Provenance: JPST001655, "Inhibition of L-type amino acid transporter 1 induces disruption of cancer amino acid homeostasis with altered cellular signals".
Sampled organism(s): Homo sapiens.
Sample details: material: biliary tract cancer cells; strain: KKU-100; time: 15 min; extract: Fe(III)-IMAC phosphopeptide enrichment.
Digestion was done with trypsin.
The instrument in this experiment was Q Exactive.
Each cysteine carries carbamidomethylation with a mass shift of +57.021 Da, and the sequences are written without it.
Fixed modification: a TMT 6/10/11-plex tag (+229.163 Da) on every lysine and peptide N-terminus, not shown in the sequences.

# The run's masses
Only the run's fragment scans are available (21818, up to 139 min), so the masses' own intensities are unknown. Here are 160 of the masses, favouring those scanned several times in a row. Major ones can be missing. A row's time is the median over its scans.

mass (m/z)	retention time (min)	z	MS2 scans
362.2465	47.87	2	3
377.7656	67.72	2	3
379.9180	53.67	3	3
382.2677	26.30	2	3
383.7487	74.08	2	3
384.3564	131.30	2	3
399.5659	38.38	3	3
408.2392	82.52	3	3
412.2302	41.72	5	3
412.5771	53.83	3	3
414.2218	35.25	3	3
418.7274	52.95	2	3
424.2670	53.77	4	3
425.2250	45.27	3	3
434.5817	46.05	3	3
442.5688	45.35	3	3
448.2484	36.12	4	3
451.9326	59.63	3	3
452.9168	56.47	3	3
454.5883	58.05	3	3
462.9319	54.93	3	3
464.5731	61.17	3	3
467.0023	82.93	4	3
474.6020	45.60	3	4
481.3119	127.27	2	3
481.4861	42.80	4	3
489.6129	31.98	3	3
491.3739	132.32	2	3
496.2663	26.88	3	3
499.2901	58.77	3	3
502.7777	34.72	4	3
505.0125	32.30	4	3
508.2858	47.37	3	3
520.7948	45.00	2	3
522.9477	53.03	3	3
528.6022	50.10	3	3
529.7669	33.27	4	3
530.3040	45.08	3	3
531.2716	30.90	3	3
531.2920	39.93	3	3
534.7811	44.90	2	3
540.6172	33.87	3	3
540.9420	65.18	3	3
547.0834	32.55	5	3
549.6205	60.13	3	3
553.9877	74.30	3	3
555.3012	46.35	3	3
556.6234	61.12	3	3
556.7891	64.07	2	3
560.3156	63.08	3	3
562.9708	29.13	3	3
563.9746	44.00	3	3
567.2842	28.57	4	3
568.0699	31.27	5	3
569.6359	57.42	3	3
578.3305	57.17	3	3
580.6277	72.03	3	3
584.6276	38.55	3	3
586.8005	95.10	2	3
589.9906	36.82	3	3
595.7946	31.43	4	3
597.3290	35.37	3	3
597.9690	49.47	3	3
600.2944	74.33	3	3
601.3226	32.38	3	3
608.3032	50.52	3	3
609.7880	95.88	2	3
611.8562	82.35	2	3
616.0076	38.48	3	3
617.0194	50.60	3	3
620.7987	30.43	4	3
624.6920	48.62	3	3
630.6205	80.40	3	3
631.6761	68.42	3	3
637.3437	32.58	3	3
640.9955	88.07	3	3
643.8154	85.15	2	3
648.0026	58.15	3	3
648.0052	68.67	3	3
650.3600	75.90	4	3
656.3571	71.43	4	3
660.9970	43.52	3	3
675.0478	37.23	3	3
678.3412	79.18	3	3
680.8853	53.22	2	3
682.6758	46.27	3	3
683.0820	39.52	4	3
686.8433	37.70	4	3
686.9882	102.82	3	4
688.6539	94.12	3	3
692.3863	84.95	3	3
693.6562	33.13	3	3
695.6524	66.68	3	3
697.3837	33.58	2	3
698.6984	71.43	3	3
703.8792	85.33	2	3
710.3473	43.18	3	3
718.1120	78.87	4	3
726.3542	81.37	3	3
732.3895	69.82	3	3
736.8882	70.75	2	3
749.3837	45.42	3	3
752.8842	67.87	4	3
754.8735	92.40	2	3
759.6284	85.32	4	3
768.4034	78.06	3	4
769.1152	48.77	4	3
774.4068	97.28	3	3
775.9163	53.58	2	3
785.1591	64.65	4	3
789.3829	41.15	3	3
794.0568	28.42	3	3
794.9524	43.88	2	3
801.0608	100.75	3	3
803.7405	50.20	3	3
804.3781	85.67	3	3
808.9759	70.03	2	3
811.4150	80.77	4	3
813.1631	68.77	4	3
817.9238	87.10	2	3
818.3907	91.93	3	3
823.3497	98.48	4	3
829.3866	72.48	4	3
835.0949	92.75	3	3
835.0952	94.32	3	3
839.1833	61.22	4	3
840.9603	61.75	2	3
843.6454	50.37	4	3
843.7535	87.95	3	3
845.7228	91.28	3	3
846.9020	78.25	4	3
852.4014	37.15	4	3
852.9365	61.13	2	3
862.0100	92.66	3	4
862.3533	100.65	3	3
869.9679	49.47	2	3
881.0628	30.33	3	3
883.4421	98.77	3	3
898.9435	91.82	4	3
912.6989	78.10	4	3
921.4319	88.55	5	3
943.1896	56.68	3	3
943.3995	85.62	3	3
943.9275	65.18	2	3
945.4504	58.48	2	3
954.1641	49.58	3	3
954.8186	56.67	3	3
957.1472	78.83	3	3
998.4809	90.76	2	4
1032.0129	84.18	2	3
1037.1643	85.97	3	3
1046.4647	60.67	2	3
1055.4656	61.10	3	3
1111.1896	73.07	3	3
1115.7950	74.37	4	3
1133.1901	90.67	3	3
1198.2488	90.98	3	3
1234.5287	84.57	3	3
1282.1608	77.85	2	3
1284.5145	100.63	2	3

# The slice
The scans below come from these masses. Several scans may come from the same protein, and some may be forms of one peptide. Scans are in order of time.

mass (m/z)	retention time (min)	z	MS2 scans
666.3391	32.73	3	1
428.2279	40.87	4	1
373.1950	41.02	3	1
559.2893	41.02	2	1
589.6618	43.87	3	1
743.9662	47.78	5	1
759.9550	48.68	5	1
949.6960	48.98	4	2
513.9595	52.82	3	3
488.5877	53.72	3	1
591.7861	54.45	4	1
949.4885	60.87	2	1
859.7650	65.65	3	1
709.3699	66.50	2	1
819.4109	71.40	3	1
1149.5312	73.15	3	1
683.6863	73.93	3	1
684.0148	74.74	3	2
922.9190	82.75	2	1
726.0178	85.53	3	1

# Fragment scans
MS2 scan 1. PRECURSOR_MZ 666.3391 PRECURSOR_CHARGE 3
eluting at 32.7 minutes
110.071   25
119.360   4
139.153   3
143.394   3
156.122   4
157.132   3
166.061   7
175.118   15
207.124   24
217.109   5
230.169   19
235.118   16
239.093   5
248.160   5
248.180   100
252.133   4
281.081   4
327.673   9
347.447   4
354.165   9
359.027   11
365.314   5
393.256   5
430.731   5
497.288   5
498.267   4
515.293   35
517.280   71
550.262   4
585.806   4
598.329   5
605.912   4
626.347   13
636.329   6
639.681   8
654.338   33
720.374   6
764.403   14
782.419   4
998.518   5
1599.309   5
Fragment annotation: -
Candidate: no peptide assigned

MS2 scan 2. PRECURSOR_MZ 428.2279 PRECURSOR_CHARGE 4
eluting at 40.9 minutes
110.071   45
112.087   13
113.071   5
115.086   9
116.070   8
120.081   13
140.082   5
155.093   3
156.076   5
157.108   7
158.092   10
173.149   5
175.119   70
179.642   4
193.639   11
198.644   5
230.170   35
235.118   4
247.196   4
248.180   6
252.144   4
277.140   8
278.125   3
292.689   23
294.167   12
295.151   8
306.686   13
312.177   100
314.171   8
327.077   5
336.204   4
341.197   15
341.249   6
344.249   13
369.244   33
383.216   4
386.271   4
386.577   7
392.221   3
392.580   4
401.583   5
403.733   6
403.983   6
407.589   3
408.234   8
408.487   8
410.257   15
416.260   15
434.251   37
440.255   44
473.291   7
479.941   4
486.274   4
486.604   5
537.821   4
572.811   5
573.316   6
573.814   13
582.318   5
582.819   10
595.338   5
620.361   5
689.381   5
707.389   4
Fragment annotation:
  175.119 y1 +R
  312.177 y2 +H
  386.271 b1 +R
  193.639 b1++
  306.686 b3++ +PE
  157.108 y1-H2O
  158.092 y1-NH3
  294.167 y2-H2O
  295.151 y2-NH3
  595.338 b3-NH3
  341.197 b4-H3PO4++
  403.733 p-H3PO4++++
  620.361 internal FKD
  110.071 imm. H
  112.087 imm. R-NH3
  120.081 imm. F
  230.170 whole tag
  403.983 p-H3PO4++++ 13C
Candidate: RPES(ph)FKDHR (0.99)
Source protein: Zinc finger protein 644 (ZNF644, Q9H582)

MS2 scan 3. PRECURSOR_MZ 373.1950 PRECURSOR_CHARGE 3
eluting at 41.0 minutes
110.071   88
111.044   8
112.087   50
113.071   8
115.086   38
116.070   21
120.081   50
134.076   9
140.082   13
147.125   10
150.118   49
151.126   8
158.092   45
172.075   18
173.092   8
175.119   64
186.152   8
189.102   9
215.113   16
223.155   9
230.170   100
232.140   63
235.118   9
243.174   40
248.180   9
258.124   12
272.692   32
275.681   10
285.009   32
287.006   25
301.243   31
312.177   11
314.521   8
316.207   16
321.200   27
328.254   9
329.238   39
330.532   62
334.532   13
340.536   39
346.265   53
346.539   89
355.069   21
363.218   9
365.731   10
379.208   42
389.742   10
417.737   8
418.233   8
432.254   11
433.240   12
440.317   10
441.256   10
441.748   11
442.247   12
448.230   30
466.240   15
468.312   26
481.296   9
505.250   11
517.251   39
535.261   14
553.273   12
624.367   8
Fragment annotation:
  175.119 y1 +R
  232.140 y2 +G
  379.208 y3 +F
  466.240 y4 +S
  329.238 b1 +V
  243.174 b2++ +R
  158.092 y1-NH3
  215.113 y2-NH3
  448.230 y4-H2O
  535.261 y5-H3PO4
  468.312 b2-NH3
  321.200 b4-H3PO4++
  301.243 a1
  340.536 p-H3PO4+++
  112.087 imm. R-NH3
  120.081 imm. F
  230.170 whole tag
Candidate: VRS(ph)SFGR (0.70); VRSS(ph)FGR (0.30)
These differ only in where the modification sits.
Source protein: Liprin-beta-1 (PPFIBP1, Q86W92)

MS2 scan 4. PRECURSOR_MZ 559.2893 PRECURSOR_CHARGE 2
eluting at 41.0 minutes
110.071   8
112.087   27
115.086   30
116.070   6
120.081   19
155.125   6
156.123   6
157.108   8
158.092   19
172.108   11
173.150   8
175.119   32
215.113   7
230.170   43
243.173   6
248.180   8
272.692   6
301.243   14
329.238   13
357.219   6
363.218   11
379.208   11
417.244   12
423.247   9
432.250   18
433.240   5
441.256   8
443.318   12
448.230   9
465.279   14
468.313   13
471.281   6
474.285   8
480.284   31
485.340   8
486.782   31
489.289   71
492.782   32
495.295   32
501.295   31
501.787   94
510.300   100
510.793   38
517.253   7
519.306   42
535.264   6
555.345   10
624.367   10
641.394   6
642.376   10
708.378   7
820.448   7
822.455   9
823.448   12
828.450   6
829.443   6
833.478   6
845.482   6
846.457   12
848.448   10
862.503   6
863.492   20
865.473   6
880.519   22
Fragment annotation:
  175.119 y1 +R
  379.208 y3 +FG
  329.238 b1 +V
  485.340 b2 +R
  157.108 y1-H2O
  158.092 y1-NH3
  215.113 y2-NH3
  448.230 y4-H3PO4
  535.264 y5-H3PO4
  468.313 b2-NH3
  555.345 b3-NH3
  641.394 b4-H3PO4
  845.482 b6-H3PO4
  423.247 b6-H3PO4++
  301.243 a1
  510.300 p-H3PO4++
  112.087 imm. R-NH3
  120.081 imm. F
  230.170 whole tag
Candidate: VRSS(ph)FGR (0.95)
Source protein: Liprin-beta-1 (PPFIBP1, Q86W92)

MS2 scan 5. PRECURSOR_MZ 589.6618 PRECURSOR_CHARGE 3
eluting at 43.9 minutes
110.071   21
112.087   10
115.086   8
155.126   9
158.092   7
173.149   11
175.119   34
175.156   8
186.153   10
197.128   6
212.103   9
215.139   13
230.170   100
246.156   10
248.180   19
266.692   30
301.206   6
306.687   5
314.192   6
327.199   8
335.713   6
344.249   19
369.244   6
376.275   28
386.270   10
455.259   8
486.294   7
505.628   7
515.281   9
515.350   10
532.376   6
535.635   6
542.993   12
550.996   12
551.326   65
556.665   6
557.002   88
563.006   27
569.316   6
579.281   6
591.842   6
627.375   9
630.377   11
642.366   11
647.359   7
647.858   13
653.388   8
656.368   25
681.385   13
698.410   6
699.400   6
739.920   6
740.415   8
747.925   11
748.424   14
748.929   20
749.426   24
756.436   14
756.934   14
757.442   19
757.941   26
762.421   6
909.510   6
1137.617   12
Fragment annotation:
  376.275 y1 +K
  532.376 y2 +R
  266.692 y2++
  486.294 y6++
  386.270 b1 +R
  515.350 y2-NH3
  630.377 y3-NH3
  591.842 y9-H3PO4++
  642.366 y10-H3PO4++
  627.375 b4-H3PO4
  314.192 b4-H3PO4++
  698.410 b5-H3PO4
  909.510 b7-H3PO4
  455.259 b7-H3PO4++
  1137.617 b9-H3PO4
  569.316 b9-H3PO4++
  647.359 b10-H3PO4++
  557.002 p-H3PO4+++
  112.087 imm. R-NH3
  230.170 whole tag
Candidate: RTAS(ph)APNLDRK (0.75); RT(ph)ASAPNLDRK (0.25)
These differ only in where the modification sits.
Source protein: a variant or close relative of Liprin-beta-1 (PPFIBP1, Q86W92)

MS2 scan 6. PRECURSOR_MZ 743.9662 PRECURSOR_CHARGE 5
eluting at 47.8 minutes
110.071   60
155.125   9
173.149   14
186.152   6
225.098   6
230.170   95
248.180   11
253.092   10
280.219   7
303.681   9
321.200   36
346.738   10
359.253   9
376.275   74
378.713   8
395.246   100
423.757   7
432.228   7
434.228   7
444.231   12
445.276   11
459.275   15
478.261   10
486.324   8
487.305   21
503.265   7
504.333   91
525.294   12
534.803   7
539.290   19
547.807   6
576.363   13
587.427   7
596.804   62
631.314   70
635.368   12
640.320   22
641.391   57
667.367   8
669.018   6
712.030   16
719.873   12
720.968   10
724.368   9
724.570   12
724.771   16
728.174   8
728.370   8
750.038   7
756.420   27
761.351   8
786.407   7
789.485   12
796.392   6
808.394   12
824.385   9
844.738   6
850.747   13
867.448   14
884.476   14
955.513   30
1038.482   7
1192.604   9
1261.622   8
Fragment annotation:
  376.275 y1 +K
  504.333 y2 +Q
  641.391 y3 +H
  321.200 y3++
  756.420 y4 +D
  378.713 y4++
  884.476 y5 +Q
  955.513 y6 +A
  478.261 y6++
  534.803 y7++ +I
  786.407 y17+++
  587.427 b1 +K
  789.485 b3 +SD
  395.246 b3++
  423.757 b4++ +G
  459.275 b5++ +A
  539.290 b6++ +C
  1192.604 b7 +D
  596.804 b7++
  486.324 y2-H2O
  487.305 y2-NH3
  867.448 y5-NH3
  434.228 y5-NH3++
  1261.622 b8-H3PO4
  631.314 b8-H3PO4++
  824.385 b12-H3PO4++
  724.368 p-H3PO4^5
  225.098 internal DH-CO
  253.092 internal DH
  110.071 imm. H
  230.170 whole tag
  724.570 p-H3PO4^5 13C
  724.771 p-H3PO4^5 13C2
Candidate: KSDGACDS(ph)PSSDKENSSQIAQDHQK (0.75); KSDGACDSPS(ph)SDKENSSQIAQDHQK (0.10); KSDGACDSPSS(ph)DKENSSQIAQDHQK (0.10)
These differ only in where the modification sits.
Source protein: Tyrosine-protein kinase BAZ1B (BAZ1B, Q9UIG0)

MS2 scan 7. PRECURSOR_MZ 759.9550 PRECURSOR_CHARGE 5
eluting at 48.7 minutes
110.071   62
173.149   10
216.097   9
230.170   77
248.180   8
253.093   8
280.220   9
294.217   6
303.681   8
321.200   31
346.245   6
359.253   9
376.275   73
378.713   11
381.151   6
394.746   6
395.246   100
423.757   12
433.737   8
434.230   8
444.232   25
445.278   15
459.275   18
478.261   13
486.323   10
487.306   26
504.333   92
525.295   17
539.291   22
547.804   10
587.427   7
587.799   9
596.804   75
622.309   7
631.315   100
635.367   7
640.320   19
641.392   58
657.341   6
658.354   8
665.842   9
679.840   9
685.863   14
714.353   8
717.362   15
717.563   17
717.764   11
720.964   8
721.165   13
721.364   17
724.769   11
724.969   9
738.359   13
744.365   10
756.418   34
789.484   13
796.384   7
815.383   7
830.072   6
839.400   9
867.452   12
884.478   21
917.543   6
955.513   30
Fragment annotation:
  376.275 y1 +K
  504.333 y2 +Q
  641.392 y3 +H
  321.200 y3++
  756.418 y4 +D
  378.713 y4++
  884.478 y5 +Q
  955.513 y6 +A
  478.261 y6++
  685.863 y10++
  587.427 b1 +K
  294.217 b1++
  789.484 b3 +SD
  395.246 b3++
  423.757 b4++ +G
  917.543 b5 +A
  459.275 b5++
  539.291 b6++ +C
  596.804 b7++ +D
  486.323 y2-H2O
  487.306 y2-NH3
  867.452 y5-NH3
  433.737 y5-H2O++
  434.230 y5-NH3++
  587.799 b7-H2O++
  631.315 b8-H3PO4++
  679.840 b9-H3PO4++
  216.097 internal SQ
  253.093 internal DH
  381.151 internal QDH
  110.071 imm. H
  230.170 whole tag
Candidate: KSDGACDS(ph)PSS(ph)DKENSSQIAQDHQK (0.40); KSDGACDS(ph)PS(ph)SDKENSSQIAQDHQK (0.20); KSDGACDS(ph)PSSDKENS(ph)SQIAQDHQK (0.10); KSDGACDS(ph)PSSDKENSS(ph)QIAQDHQK (0.10)
These differ only in where the modification sits.
Source protein: Tyrosine-protein kinase BAZ1B (BAZ1B, Q9UIG0)

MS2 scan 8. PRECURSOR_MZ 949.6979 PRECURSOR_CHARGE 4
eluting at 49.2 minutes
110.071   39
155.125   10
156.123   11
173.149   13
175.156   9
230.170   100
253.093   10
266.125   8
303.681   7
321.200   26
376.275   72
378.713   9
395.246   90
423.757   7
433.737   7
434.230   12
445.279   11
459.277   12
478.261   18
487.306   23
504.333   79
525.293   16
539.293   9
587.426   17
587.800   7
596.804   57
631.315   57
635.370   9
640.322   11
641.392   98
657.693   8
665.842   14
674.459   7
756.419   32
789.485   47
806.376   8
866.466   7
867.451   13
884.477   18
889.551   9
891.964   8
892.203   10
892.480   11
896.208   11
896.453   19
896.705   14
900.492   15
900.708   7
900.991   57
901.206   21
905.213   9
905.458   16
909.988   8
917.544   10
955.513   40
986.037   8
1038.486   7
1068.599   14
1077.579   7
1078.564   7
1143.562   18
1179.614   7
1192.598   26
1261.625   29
Fragment annotation:
  376.275 y1 +K
  504.333 y2 +Q
  641.392 y3 +H
  321.200 y3++
  756.419 y4 +D
  378.713 y4++
  884.477 y5 +Q
  955.513 y6 +A
  478.261 y6++
  1068.599 y7 +I
  986.037 y13++
  657.693 y13+++
  587.426 b1 +K
  674.459 b2 +S
  789.485 b3 +D
  395.246 b3++
  423.757 b4++ +G
  917.544 b5 +A
  459.277 b5++
  1077.579 b6 +C
  539.293 b6++
  1192.598 b7 +D
  596.804 b7++
  487.306 y2-NH3
  866.466 y5-H2O
  867.451 y5-NH3
  433.737 y5-H2O++
  434.230 y5-NH3++
  587.800 b7-H2O++
  1261.625 b8-H3PO4
  631.315 b8-H3PO4++
  889.551 a5
  253.093 internal DH
  266.125 internal HQ
  110.071 imm. H
  230.170 whole tag
Candidate: KSDGACDS(ph)PSS(ph)DKENSSQIAQDHQK (0.45); KSDGACDS(ph)PS(ph)SDKENSSQIAQDHQK (0.35); KSDGACDS(ph)PSSDKENSS(ph)QIAQDHQK (0.10); KSDGACDS(ph)PSSDKENS(ph)SQIAQDHQK (0.05)
These differ only in where the modification sits.
Source protein: Tyrosine-protein kinase BAZ1B (BAZ1B, Q9UIG0)

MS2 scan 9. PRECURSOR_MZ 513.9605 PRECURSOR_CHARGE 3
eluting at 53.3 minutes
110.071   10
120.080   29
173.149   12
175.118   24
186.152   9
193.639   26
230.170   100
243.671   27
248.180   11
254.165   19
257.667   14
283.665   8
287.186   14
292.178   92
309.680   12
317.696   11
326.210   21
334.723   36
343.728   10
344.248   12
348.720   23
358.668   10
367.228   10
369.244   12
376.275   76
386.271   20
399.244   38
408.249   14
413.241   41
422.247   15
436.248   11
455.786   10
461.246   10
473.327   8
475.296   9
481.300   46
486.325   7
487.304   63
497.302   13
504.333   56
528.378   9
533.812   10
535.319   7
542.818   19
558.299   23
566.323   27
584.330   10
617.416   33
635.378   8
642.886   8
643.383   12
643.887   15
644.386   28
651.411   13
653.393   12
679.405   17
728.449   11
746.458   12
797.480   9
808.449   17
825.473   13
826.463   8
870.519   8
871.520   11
Fragment annotation:
  376.275 y1 +K
  504.333 y2 +Q
  617.416 y3 +L
  746.458 y4 +E
  287.186 y5+++ +L
  386.271 b1 +R
  193.639 b1++
  257.667 b2++ +Q
  486.325 y2-H2O
  487.304 y2-NH3
  728.449 y4-H2O
  497.302 b2-NH3
  292.178 b3-H3PO4++
  348.720 b4-H3PO4++
  825.473 b5-H3PO4
  413.241 b5-H3PO4++
  533.812 b7-H3PO4++
  481.300 p-H3PO4+++
  230.170 whole tag
Candidate: RQS(ph)LELQK (0.99)
Source protein: Tyrosine-protein kinase BAZ1B (BAZ1B, Q9UIG0)

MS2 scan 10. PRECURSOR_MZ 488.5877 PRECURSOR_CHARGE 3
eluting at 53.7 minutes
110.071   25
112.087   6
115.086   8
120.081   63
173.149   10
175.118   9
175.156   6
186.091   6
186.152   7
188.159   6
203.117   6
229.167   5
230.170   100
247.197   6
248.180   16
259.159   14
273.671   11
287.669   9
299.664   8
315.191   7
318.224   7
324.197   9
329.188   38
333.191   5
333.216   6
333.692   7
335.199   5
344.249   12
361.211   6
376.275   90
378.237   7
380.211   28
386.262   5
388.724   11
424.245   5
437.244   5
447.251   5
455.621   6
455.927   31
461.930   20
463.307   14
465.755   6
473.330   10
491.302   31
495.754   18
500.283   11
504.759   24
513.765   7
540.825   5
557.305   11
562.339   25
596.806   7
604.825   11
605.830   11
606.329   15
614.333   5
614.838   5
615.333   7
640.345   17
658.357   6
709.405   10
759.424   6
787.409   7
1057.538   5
Fragment annotation:
  376.275 y1 +K
  491.302 y2 +D
  562.339 y3 +A
  709.405 y4 +F
  361.211 b1 +M
  259.159 b2++ +R
  287.669 b3++ +G
  500.283 b2-NH3
  557.305 b3-NH3
  329.188 b4-H3PO4++
  495.754 b7-H3PO4++
  333.216 a1
  455.927 p-H3PO4+++
  112.087 imm. R-NH3
  120.081 imm. F
  230.170 whole tag
Candidate: MRGT(ph)FADK (0.99)
Source protein: U2 small nuclear ribonucleoprotein B'' (SNRPB2, P08579)

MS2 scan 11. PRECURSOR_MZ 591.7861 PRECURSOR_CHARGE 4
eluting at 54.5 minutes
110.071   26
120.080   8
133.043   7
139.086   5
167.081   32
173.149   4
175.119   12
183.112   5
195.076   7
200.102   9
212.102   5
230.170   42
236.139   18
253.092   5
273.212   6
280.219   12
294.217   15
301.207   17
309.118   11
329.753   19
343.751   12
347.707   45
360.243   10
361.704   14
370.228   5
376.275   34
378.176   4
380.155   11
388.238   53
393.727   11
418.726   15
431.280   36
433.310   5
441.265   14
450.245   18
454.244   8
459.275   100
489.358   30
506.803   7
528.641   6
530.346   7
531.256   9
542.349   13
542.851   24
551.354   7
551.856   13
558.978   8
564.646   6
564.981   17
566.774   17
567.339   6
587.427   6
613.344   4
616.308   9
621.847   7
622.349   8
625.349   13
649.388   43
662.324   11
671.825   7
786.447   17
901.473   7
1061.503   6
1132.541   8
Fragment annotation:
  376.275 y1 +K
  489.358 y2 +L
  649.388 y3 +C
  786.447 y4 +H
  393.727 y4++
  901.473 y5 +D
  1061.503 y6 +C
  531.256 y6++
  1132.541 y7 +A
  566.774 y7++
  616.308 y8++ +V
  301.207 b1 +A
  388.238 b2 +S
  459.275 b3 +A
  671.825 y9-NH3++
  370.228 b2-H2O
  441.265 b3-H2O
  625.349 b5-H3PO4
  273.212 a1
  360.243 a2
  431.280 a3
  200.102 internal AQ
  212.102 internal PN
  253.092 internal DH
  110.071 imm. H
  133.043 imm. C(cam)
  230.170 whole tag
Candidate: ASAPS(ph)PNAQVACDHCLK (0.99)
Source protein: E3 ubiquitin/ISG15 ligase TRIM25 (TRIM25, Q14258)

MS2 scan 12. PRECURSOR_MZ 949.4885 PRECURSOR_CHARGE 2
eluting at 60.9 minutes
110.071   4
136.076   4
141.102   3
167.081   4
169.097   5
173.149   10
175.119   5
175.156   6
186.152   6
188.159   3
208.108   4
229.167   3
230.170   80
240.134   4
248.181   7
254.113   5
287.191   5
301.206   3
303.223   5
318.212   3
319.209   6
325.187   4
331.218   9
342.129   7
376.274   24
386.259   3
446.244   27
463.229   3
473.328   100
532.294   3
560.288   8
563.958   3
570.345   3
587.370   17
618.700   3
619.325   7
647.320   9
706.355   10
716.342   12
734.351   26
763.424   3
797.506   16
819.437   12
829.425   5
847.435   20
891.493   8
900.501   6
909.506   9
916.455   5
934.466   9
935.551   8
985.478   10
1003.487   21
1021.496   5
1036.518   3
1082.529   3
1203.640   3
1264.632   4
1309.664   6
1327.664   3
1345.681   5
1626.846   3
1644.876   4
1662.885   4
Fragment annotation:
  376.274 y1 +K
  473.328 y2 +P
  587.370 y3 +N
  797.506 y5 +PL
  331.218 b1 +T
  446.244 b2 +D
  560.288 b3 +N
  647.320 b4 +S
  734.351 b5 +S
  847.435 b6 +L
  934.466 b7 +S
  570.345 y3-NH3
  716.342 b5-H2O
  829.425 b6-H2O
  916.455 b7-H2O
  1003.487 b8-H3PO4
  1327.664 b11-H3PO4
  303.223 a1
  532.294 a3
  619.325 a4
  706.355 a5
  819.437 a6
  900.501 p-H3PO4++
  325.187 internal PLN
  230.170 whole tag
Candidate: TDNSSLSS(ph)PLNPK (0.98)
Source protein: Tyrosine-protein kinase BAZ1B (BAZ1B, Q9UIG0)

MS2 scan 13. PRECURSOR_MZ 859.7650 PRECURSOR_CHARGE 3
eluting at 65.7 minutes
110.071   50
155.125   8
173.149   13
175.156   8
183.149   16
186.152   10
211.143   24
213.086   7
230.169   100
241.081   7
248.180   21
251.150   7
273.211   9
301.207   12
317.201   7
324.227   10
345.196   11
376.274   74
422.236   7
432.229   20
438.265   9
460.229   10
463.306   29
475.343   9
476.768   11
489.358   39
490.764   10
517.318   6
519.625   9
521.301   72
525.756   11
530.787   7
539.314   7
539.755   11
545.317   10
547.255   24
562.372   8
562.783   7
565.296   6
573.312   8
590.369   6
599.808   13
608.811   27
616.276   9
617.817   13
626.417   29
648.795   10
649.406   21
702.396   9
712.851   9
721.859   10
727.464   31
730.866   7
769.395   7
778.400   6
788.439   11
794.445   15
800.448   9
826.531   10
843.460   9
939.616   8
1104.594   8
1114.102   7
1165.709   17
Fragment annotation:
  376.274 y1 +K
  489.358 y2 +L
  626.417 y3 +H
  727.464 y4 +T
  826.531 y5 +V
  939.616 y6 +L
  1165.709 y8 +PE
  317.201 b1 +S
  432.229 b2 +D
  547.255 b3 +D
  616.276 b4-H3PO4
  530.787 b6-H3PO4++
  110.071 imm. H
  230.169 whole tag
Candidate: SDDS(ph)KSSS(ph)PELVTHLK (0.50); SDDSKS(ph)SS(ph)PELVTHLK (0.25); SDDS(ph)KSS(ph)SPELVTHLK (0.15); SDDSKS(ph)S(ph)SPELVTHLK (0.05)
These differ only in where the modification sits.
Source protein: Rho GTPase-activating protein 1 (ARHGAP1, Q07960)

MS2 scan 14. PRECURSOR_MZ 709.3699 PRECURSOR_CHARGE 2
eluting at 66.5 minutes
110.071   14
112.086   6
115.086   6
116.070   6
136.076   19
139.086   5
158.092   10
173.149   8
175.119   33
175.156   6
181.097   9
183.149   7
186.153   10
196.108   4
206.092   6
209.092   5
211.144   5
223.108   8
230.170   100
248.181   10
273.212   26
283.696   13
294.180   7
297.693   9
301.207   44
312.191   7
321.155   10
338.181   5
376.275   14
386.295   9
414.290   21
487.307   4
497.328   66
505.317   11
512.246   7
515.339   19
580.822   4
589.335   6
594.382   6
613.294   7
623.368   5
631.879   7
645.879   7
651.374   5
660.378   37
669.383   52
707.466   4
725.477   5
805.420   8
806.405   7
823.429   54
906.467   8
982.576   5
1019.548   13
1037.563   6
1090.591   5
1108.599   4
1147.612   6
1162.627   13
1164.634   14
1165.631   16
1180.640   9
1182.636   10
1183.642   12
Fragment annotation:
  175.119 y1 +R
  338.181 y2 +Y
  512.246 y4 +SS
  613.294 y5 +T
  823.429 y7 +PL
  301.207 b1 +A
  414.290 b2 +L
  158.092 y1-NH3
  321.155 y2-NH3
  805.420 y7-H2O
  806.405 y7-NH3
  906.467 y8-H3PO4
  1019.548 y9-H3PO4
  497.328 b3-H3PO4
  594.382 b4-H3PO4
  707.466 b5-H3PO4
  982.576 b8-H3PO4
  273.212 a1
  386.295 a2
  660.378 p-H3PO4++
  183.149 internal PL-CO
  211.144 internal PL
  294.180 internal PLT-H2O
  312.191 internal PLT
  112.086 imm. R-NH3
  136.076 imm. Y
  230.170 whole tag
Candidate: ALT(ph)PLTSSYR (0.99)
Source protein: Protein transport protein Sec24A (SEC24A, O95486)

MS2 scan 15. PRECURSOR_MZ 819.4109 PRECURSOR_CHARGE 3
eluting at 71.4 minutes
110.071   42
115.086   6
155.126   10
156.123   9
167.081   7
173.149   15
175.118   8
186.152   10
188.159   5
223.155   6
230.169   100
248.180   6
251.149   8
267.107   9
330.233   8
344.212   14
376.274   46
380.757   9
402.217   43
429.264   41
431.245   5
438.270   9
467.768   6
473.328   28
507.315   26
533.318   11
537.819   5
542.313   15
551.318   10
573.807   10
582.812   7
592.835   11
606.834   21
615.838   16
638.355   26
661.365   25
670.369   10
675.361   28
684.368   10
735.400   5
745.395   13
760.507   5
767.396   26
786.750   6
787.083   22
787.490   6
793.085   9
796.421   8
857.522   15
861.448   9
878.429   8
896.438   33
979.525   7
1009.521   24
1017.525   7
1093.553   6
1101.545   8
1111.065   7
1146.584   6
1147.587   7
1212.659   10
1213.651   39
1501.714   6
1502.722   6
Fragment annotation:
  376.274 y1 +K
  507.315 y2 +M
  638.355 y3 +M
  767.396 y4 +E
  896.438 y5 +E
  1009.521 y6 +L
  1146.584 y7 +H
  1501.714 y10 +PEE
  344.212 b1 +N
  431.245 b2 +S
  878.429 y5-H2O
  857.522 b4-H3PO4
  429.264 b4-H3PO4++
  542.313 b6-H3PO4++
  1212.659 b7-H3PO4
  606.834 b7-H3PO4++
  675.361 b8-H3PO4++
  796.421 b10-H3PO4++
  760.507 a3
  786.750 p-H3PO4+++
  223.155 internal HL-CO
  251.149 internal HL
  267.107 internal EH
  110.071 imm. H
  230.169 whole tag
  1147.587 y7 13C
  1502.722 y10 13C
Candidate: NSKS(ph)PEEHLEEMMK (0.99)
Source protein: Tyrosine-protein kinase BAZ1B (BAZ1B, Q9UIG0)

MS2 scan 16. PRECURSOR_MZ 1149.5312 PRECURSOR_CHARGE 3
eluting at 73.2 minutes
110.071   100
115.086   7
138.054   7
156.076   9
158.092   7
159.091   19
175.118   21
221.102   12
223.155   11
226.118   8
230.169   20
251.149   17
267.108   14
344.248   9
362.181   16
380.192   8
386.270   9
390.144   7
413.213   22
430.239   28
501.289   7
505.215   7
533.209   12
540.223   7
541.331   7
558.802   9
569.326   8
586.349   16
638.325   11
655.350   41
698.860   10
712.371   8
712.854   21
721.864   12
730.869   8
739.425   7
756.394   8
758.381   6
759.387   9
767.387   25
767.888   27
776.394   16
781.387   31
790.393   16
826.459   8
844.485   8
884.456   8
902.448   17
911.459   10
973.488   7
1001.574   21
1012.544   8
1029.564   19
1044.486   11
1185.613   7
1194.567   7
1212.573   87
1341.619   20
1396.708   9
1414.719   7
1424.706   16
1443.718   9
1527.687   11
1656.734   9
Fragment annotation:
  175.118 y1 +R
  430.239 y4 +PSA
  655.350 y6 +PQ
  756.394 y7 +T
  884.456 y8 +Q
  1044.486 y9 +C
  1212.573 y11 +PA
  1341.619 y12 +E
  1527.687 y13 +W
  1656.734 y14 +E
  386.270 b1 +R
  586.349 b3 +AE
  1029.564 b7
  558.802 b8++ +S
  158.092 y1-NH3
  413.213 y4-NH3
  638.325 y6-NH3
  1194.567 y11-H2O
  569.326 b3-NH3
  739.425 b5-NH3
  826.459 b6-NH3
  1012.544 b7-NH3
  1185.613 b9-H3PO4
  721.864 b11-H3PO4++
  790.393 b12-H3PO4++
  911.459 b14-H3PO4++
  1001.574 a7
  223.155 internal HL-CO
  226.118 internal PQ
  251.149 internal HL
  267.108 internal EH
  362.181 internal EHL-H2O
  380.192 internal EHL
  390.144 internal CQT
  110.071 imm. H
  159.091 imm. W
  230.169 whole tag
Candidate: RAELGSWSS(ph)QEHLEWEPACQTPQPSAR (0.90); RAELGSWS(ph)SQEHLEWEPACQTPQPSAR (0.05)
These differ only in where the modification sits.
Source protein: Kinesin-like protein KIFC3 (KIFC3, Q9BVG8)

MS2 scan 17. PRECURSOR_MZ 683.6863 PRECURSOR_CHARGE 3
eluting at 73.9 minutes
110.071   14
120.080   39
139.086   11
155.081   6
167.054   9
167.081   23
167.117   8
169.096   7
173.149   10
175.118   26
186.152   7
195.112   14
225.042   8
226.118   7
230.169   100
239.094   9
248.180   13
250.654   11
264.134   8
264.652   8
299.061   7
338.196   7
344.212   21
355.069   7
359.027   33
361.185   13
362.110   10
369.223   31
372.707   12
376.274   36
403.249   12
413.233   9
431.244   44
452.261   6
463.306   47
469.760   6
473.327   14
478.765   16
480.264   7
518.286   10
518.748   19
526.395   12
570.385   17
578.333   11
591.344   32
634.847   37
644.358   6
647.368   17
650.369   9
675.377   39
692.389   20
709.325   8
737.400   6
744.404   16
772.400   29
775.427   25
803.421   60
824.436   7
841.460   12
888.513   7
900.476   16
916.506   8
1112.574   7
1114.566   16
Fragment annotation:
  376.274 y1 +K
  463.306 y2 +S
  578.333 y3 +D
  338.196 y4++ +P
  518.748 y7++ +PPS(ph)
  344.212 b1 +N
  431.244 b2 +S
  803.421 b5 +PFQ
  916.506 b6 +I
  744.404 y5-H3PO4
  372.707 y5-H3PO4++
  841.460 y6-H3PO4
  469.760 y7-H3PO4++
  518.286 y8-H3PO4++
  413.233 b2-H2O
  403.249 a2
  775.427 a5
  888.513 a6
  362.110 internal PPS(ph)
  120.080 imm. F
  230.169 whole tag
Candidate: NSPFQIPPPS(ph)PDSK (0.99)
Source protein: Liprin-beta-1 (PPFIBP1, Q86W92)

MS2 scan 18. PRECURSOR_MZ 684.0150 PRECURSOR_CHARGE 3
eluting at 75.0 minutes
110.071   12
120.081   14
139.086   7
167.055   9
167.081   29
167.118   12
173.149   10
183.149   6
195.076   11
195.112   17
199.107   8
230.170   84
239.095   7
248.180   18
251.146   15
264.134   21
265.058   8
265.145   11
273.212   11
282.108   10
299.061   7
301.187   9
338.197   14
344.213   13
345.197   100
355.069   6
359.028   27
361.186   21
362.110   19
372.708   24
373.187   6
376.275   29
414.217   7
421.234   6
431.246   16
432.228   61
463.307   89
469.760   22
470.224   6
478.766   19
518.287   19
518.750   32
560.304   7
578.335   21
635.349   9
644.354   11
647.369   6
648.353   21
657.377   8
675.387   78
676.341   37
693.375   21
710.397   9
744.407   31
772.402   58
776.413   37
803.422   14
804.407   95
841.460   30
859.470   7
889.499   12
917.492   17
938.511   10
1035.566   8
Fragment annotation:
  376.275 y1 +K
  463.307 y2 +S
  578.335 y3 +D
  675.387 y4 +P
  338.197 y4++
  470.224 y6++ +PS(ph)
  518.750 y7++ +P
  344.213 b1 +N
  431.246 b2 +S
  803.422 b5 +PFQ
  657.377 y4-H2O
  744.407 y5-H3PO4
  372.708 y5-H3PO4++
  841.460 y6-H3PO4
  421.234 y6-H3PO4++
  938.511 y7-H3PO4
  469.760 y7-H3PO4++
  1035.566 y8-H3PO4
  518.287 y8-H3PO4++
  414.217 b2-NH3
  362.110 internal PPS(ph)
  373.187 internal PFQ
  120.081 imm. F
  230.170 whole tag
Candidate: NSPFQIPPPS(ph)PDSK isolated at M+1 (0.85)
Source protein: Liprin-beta-1 (PPFIBP1, Q86W92)

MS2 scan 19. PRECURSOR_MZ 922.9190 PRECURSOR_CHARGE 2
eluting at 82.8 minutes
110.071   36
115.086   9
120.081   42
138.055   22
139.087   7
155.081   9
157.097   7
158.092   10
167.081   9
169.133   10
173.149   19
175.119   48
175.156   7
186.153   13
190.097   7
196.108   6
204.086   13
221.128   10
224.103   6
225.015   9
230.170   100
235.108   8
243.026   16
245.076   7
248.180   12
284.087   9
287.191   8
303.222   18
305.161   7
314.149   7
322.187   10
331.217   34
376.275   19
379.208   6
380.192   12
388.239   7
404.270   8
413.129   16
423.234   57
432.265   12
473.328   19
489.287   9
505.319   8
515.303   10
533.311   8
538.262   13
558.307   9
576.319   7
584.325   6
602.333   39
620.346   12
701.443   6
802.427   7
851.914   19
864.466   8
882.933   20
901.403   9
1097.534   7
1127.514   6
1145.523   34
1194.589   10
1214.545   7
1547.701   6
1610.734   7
Fragment annotation:
  175.119 y1 +R
  322.187 y2 +F
  423.234 y3 +T
  538.262 y4 +D
  901.403 y7 +FSE
  1145.523 y9 +PF
  331.217 b1 +T
  432.265 b2 +T
  533.311 b3 +T
  158.092 y1-NH3
  305.161 y2-NH3
  1127.514 y9-H2O
  1214.545 y10-H3PO4
  515.303 b3-H2O
  602.333 b4-H3PO4
  303.222 a1
  404.270 a2
  505.319 a3
  120.081 imm. F
  230.170 whole tag
Candidate: TTTS(ph)PFFSEDTFR (0.95)
Source protein: Zinc finger protein 827 (ZNF827, Q17R98)

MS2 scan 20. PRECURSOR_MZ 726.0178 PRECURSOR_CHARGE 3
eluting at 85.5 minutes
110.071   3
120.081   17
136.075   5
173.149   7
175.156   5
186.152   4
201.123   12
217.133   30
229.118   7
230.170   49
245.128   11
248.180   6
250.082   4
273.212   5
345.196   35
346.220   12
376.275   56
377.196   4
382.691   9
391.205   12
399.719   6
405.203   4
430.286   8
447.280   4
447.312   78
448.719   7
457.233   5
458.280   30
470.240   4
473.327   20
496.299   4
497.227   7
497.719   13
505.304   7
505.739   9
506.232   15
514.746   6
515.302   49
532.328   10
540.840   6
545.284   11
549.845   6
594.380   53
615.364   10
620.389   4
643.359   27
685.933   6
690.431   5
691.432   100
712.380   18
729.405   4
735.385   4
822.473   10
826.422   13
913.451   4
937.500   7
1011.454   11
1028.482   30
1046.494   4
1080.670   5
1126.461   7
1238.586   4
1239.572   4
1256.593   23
Fragment annotation:
  376.275 y1 +K
  447.312 y2 +A
  594.380 y3 +F
  691.432 y4 +P
  346.220 y4++
  822.473 y5 +M
  937.500 y6 +D
  345.196 b1 +D
  458.280 b2 +L
  515.302 b3 +G
  643.359 b4 +Q
  1126.461 b8
  712.380 b5-H3PO4
  826.422 b6-H3PO4
  913.451 b7-H3PO4
  1028.482 b8-H3PO4
  1256.593 b10-H3PO4
  430.286 a2
  615.364 a4
  201.123 internal DL-CO
  217.133 internal PF-CO
  229.118 internal DL
  245.128 internal PF
  120.081 imm. F
  230.170 whole tag
Candidate: DLGQS(ph)NSDLDMPFAK (0.90); DLGQSNS(ph)DLDMPFAK (0.05)
These differ only in where the modification sits.
Source protein: Liprin-beta-1 (PPFIBP1, Q86W92)

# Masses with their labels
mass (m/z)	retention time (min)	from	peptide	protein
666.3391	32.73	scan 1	unlabelled	-
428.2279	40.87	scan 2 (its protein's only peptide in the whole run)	RPES(ph)FKDHR	ZNF644 (rests on one peptide)
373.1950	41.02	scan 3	VRS(ph)SFGR (site uncertain)	PPFIBP1
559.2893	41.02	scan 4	VRSS(ph)FGR	PPFIBP1
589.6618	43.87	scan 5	RTAS(ph)APNLDRK (site uncertain)	a variant or close relative of PPFIBP1
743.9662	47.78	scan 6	KSDGACDS(ph)PSSDKENSSQIAQDHQK (site uncertain)	BAZ1B
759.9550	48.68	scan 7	KSDGACDS(ph)PSS(ph)DKENSSQIAQDHQK (site uncertain)	BAZ1B
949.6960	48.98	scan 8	KSDGACDS(ph)PSS(ph)DKENSSQIAQDHQK (site uncertain)	BAZ1B
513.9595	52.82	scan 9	RQS(ph)LELQK	BAZ1B
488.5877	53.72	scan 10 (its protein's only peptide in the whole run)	MRGT(ph)FADK	SNRPB2 (rests on one peptide)
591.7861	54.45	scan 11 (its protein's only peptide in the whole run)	ASAPS(ph)PNAQVACDHCLK	TRIM25 (rests on one peptide)
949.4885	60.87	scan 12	TDNSSLSS(ph)PLNPK	BAZ1B
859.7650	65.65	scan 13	SDDS(ph)KSSS(ph)PELVTHLK (site uncertain)	ARHGAP1
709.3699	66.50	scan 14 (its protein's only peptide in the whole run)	ALT(ph)PLTSSYR	SEC24A (rests on one peptide)
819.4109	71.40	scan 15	NSKS(ph)PEEHLEEMMK	BAZ1B
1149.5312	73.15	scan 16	RAELGSWSS(ph)QEHLEWEPACQTPQPSAR (site uncertain)	KIFC3
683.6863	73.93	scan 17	NSPFQIPPPS(ph)PDSK	PPFIBP1
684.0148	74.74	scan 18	NSPFQIPPPS(ph)PDSK isolated at M+1	PPFIBP1
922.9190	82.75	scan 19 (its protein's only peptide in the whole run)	TTTS(ph)PFFSEDTFR	ZNF827 (rests on one peptide)
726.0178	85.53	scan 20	DLGQS(ph)NSDLDMPFAK (site uncertain)	PPFIBP1

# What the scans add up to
- Scans 3, 4, 5, 17, 18 and 20: 4 peptides of Liprin-beta-1 (PPFIBP1, Q86W92) or of its close relatives.
- Scans 6, 7, 8, 9, 12 and 15: 4 peptides of Tyrosine-protein kinase BAZ1B (BAZ1B, Q9UIG0). These scans cover residues 151-175, 323-335, 358-371 and 1340-1347 of its 1483 residues.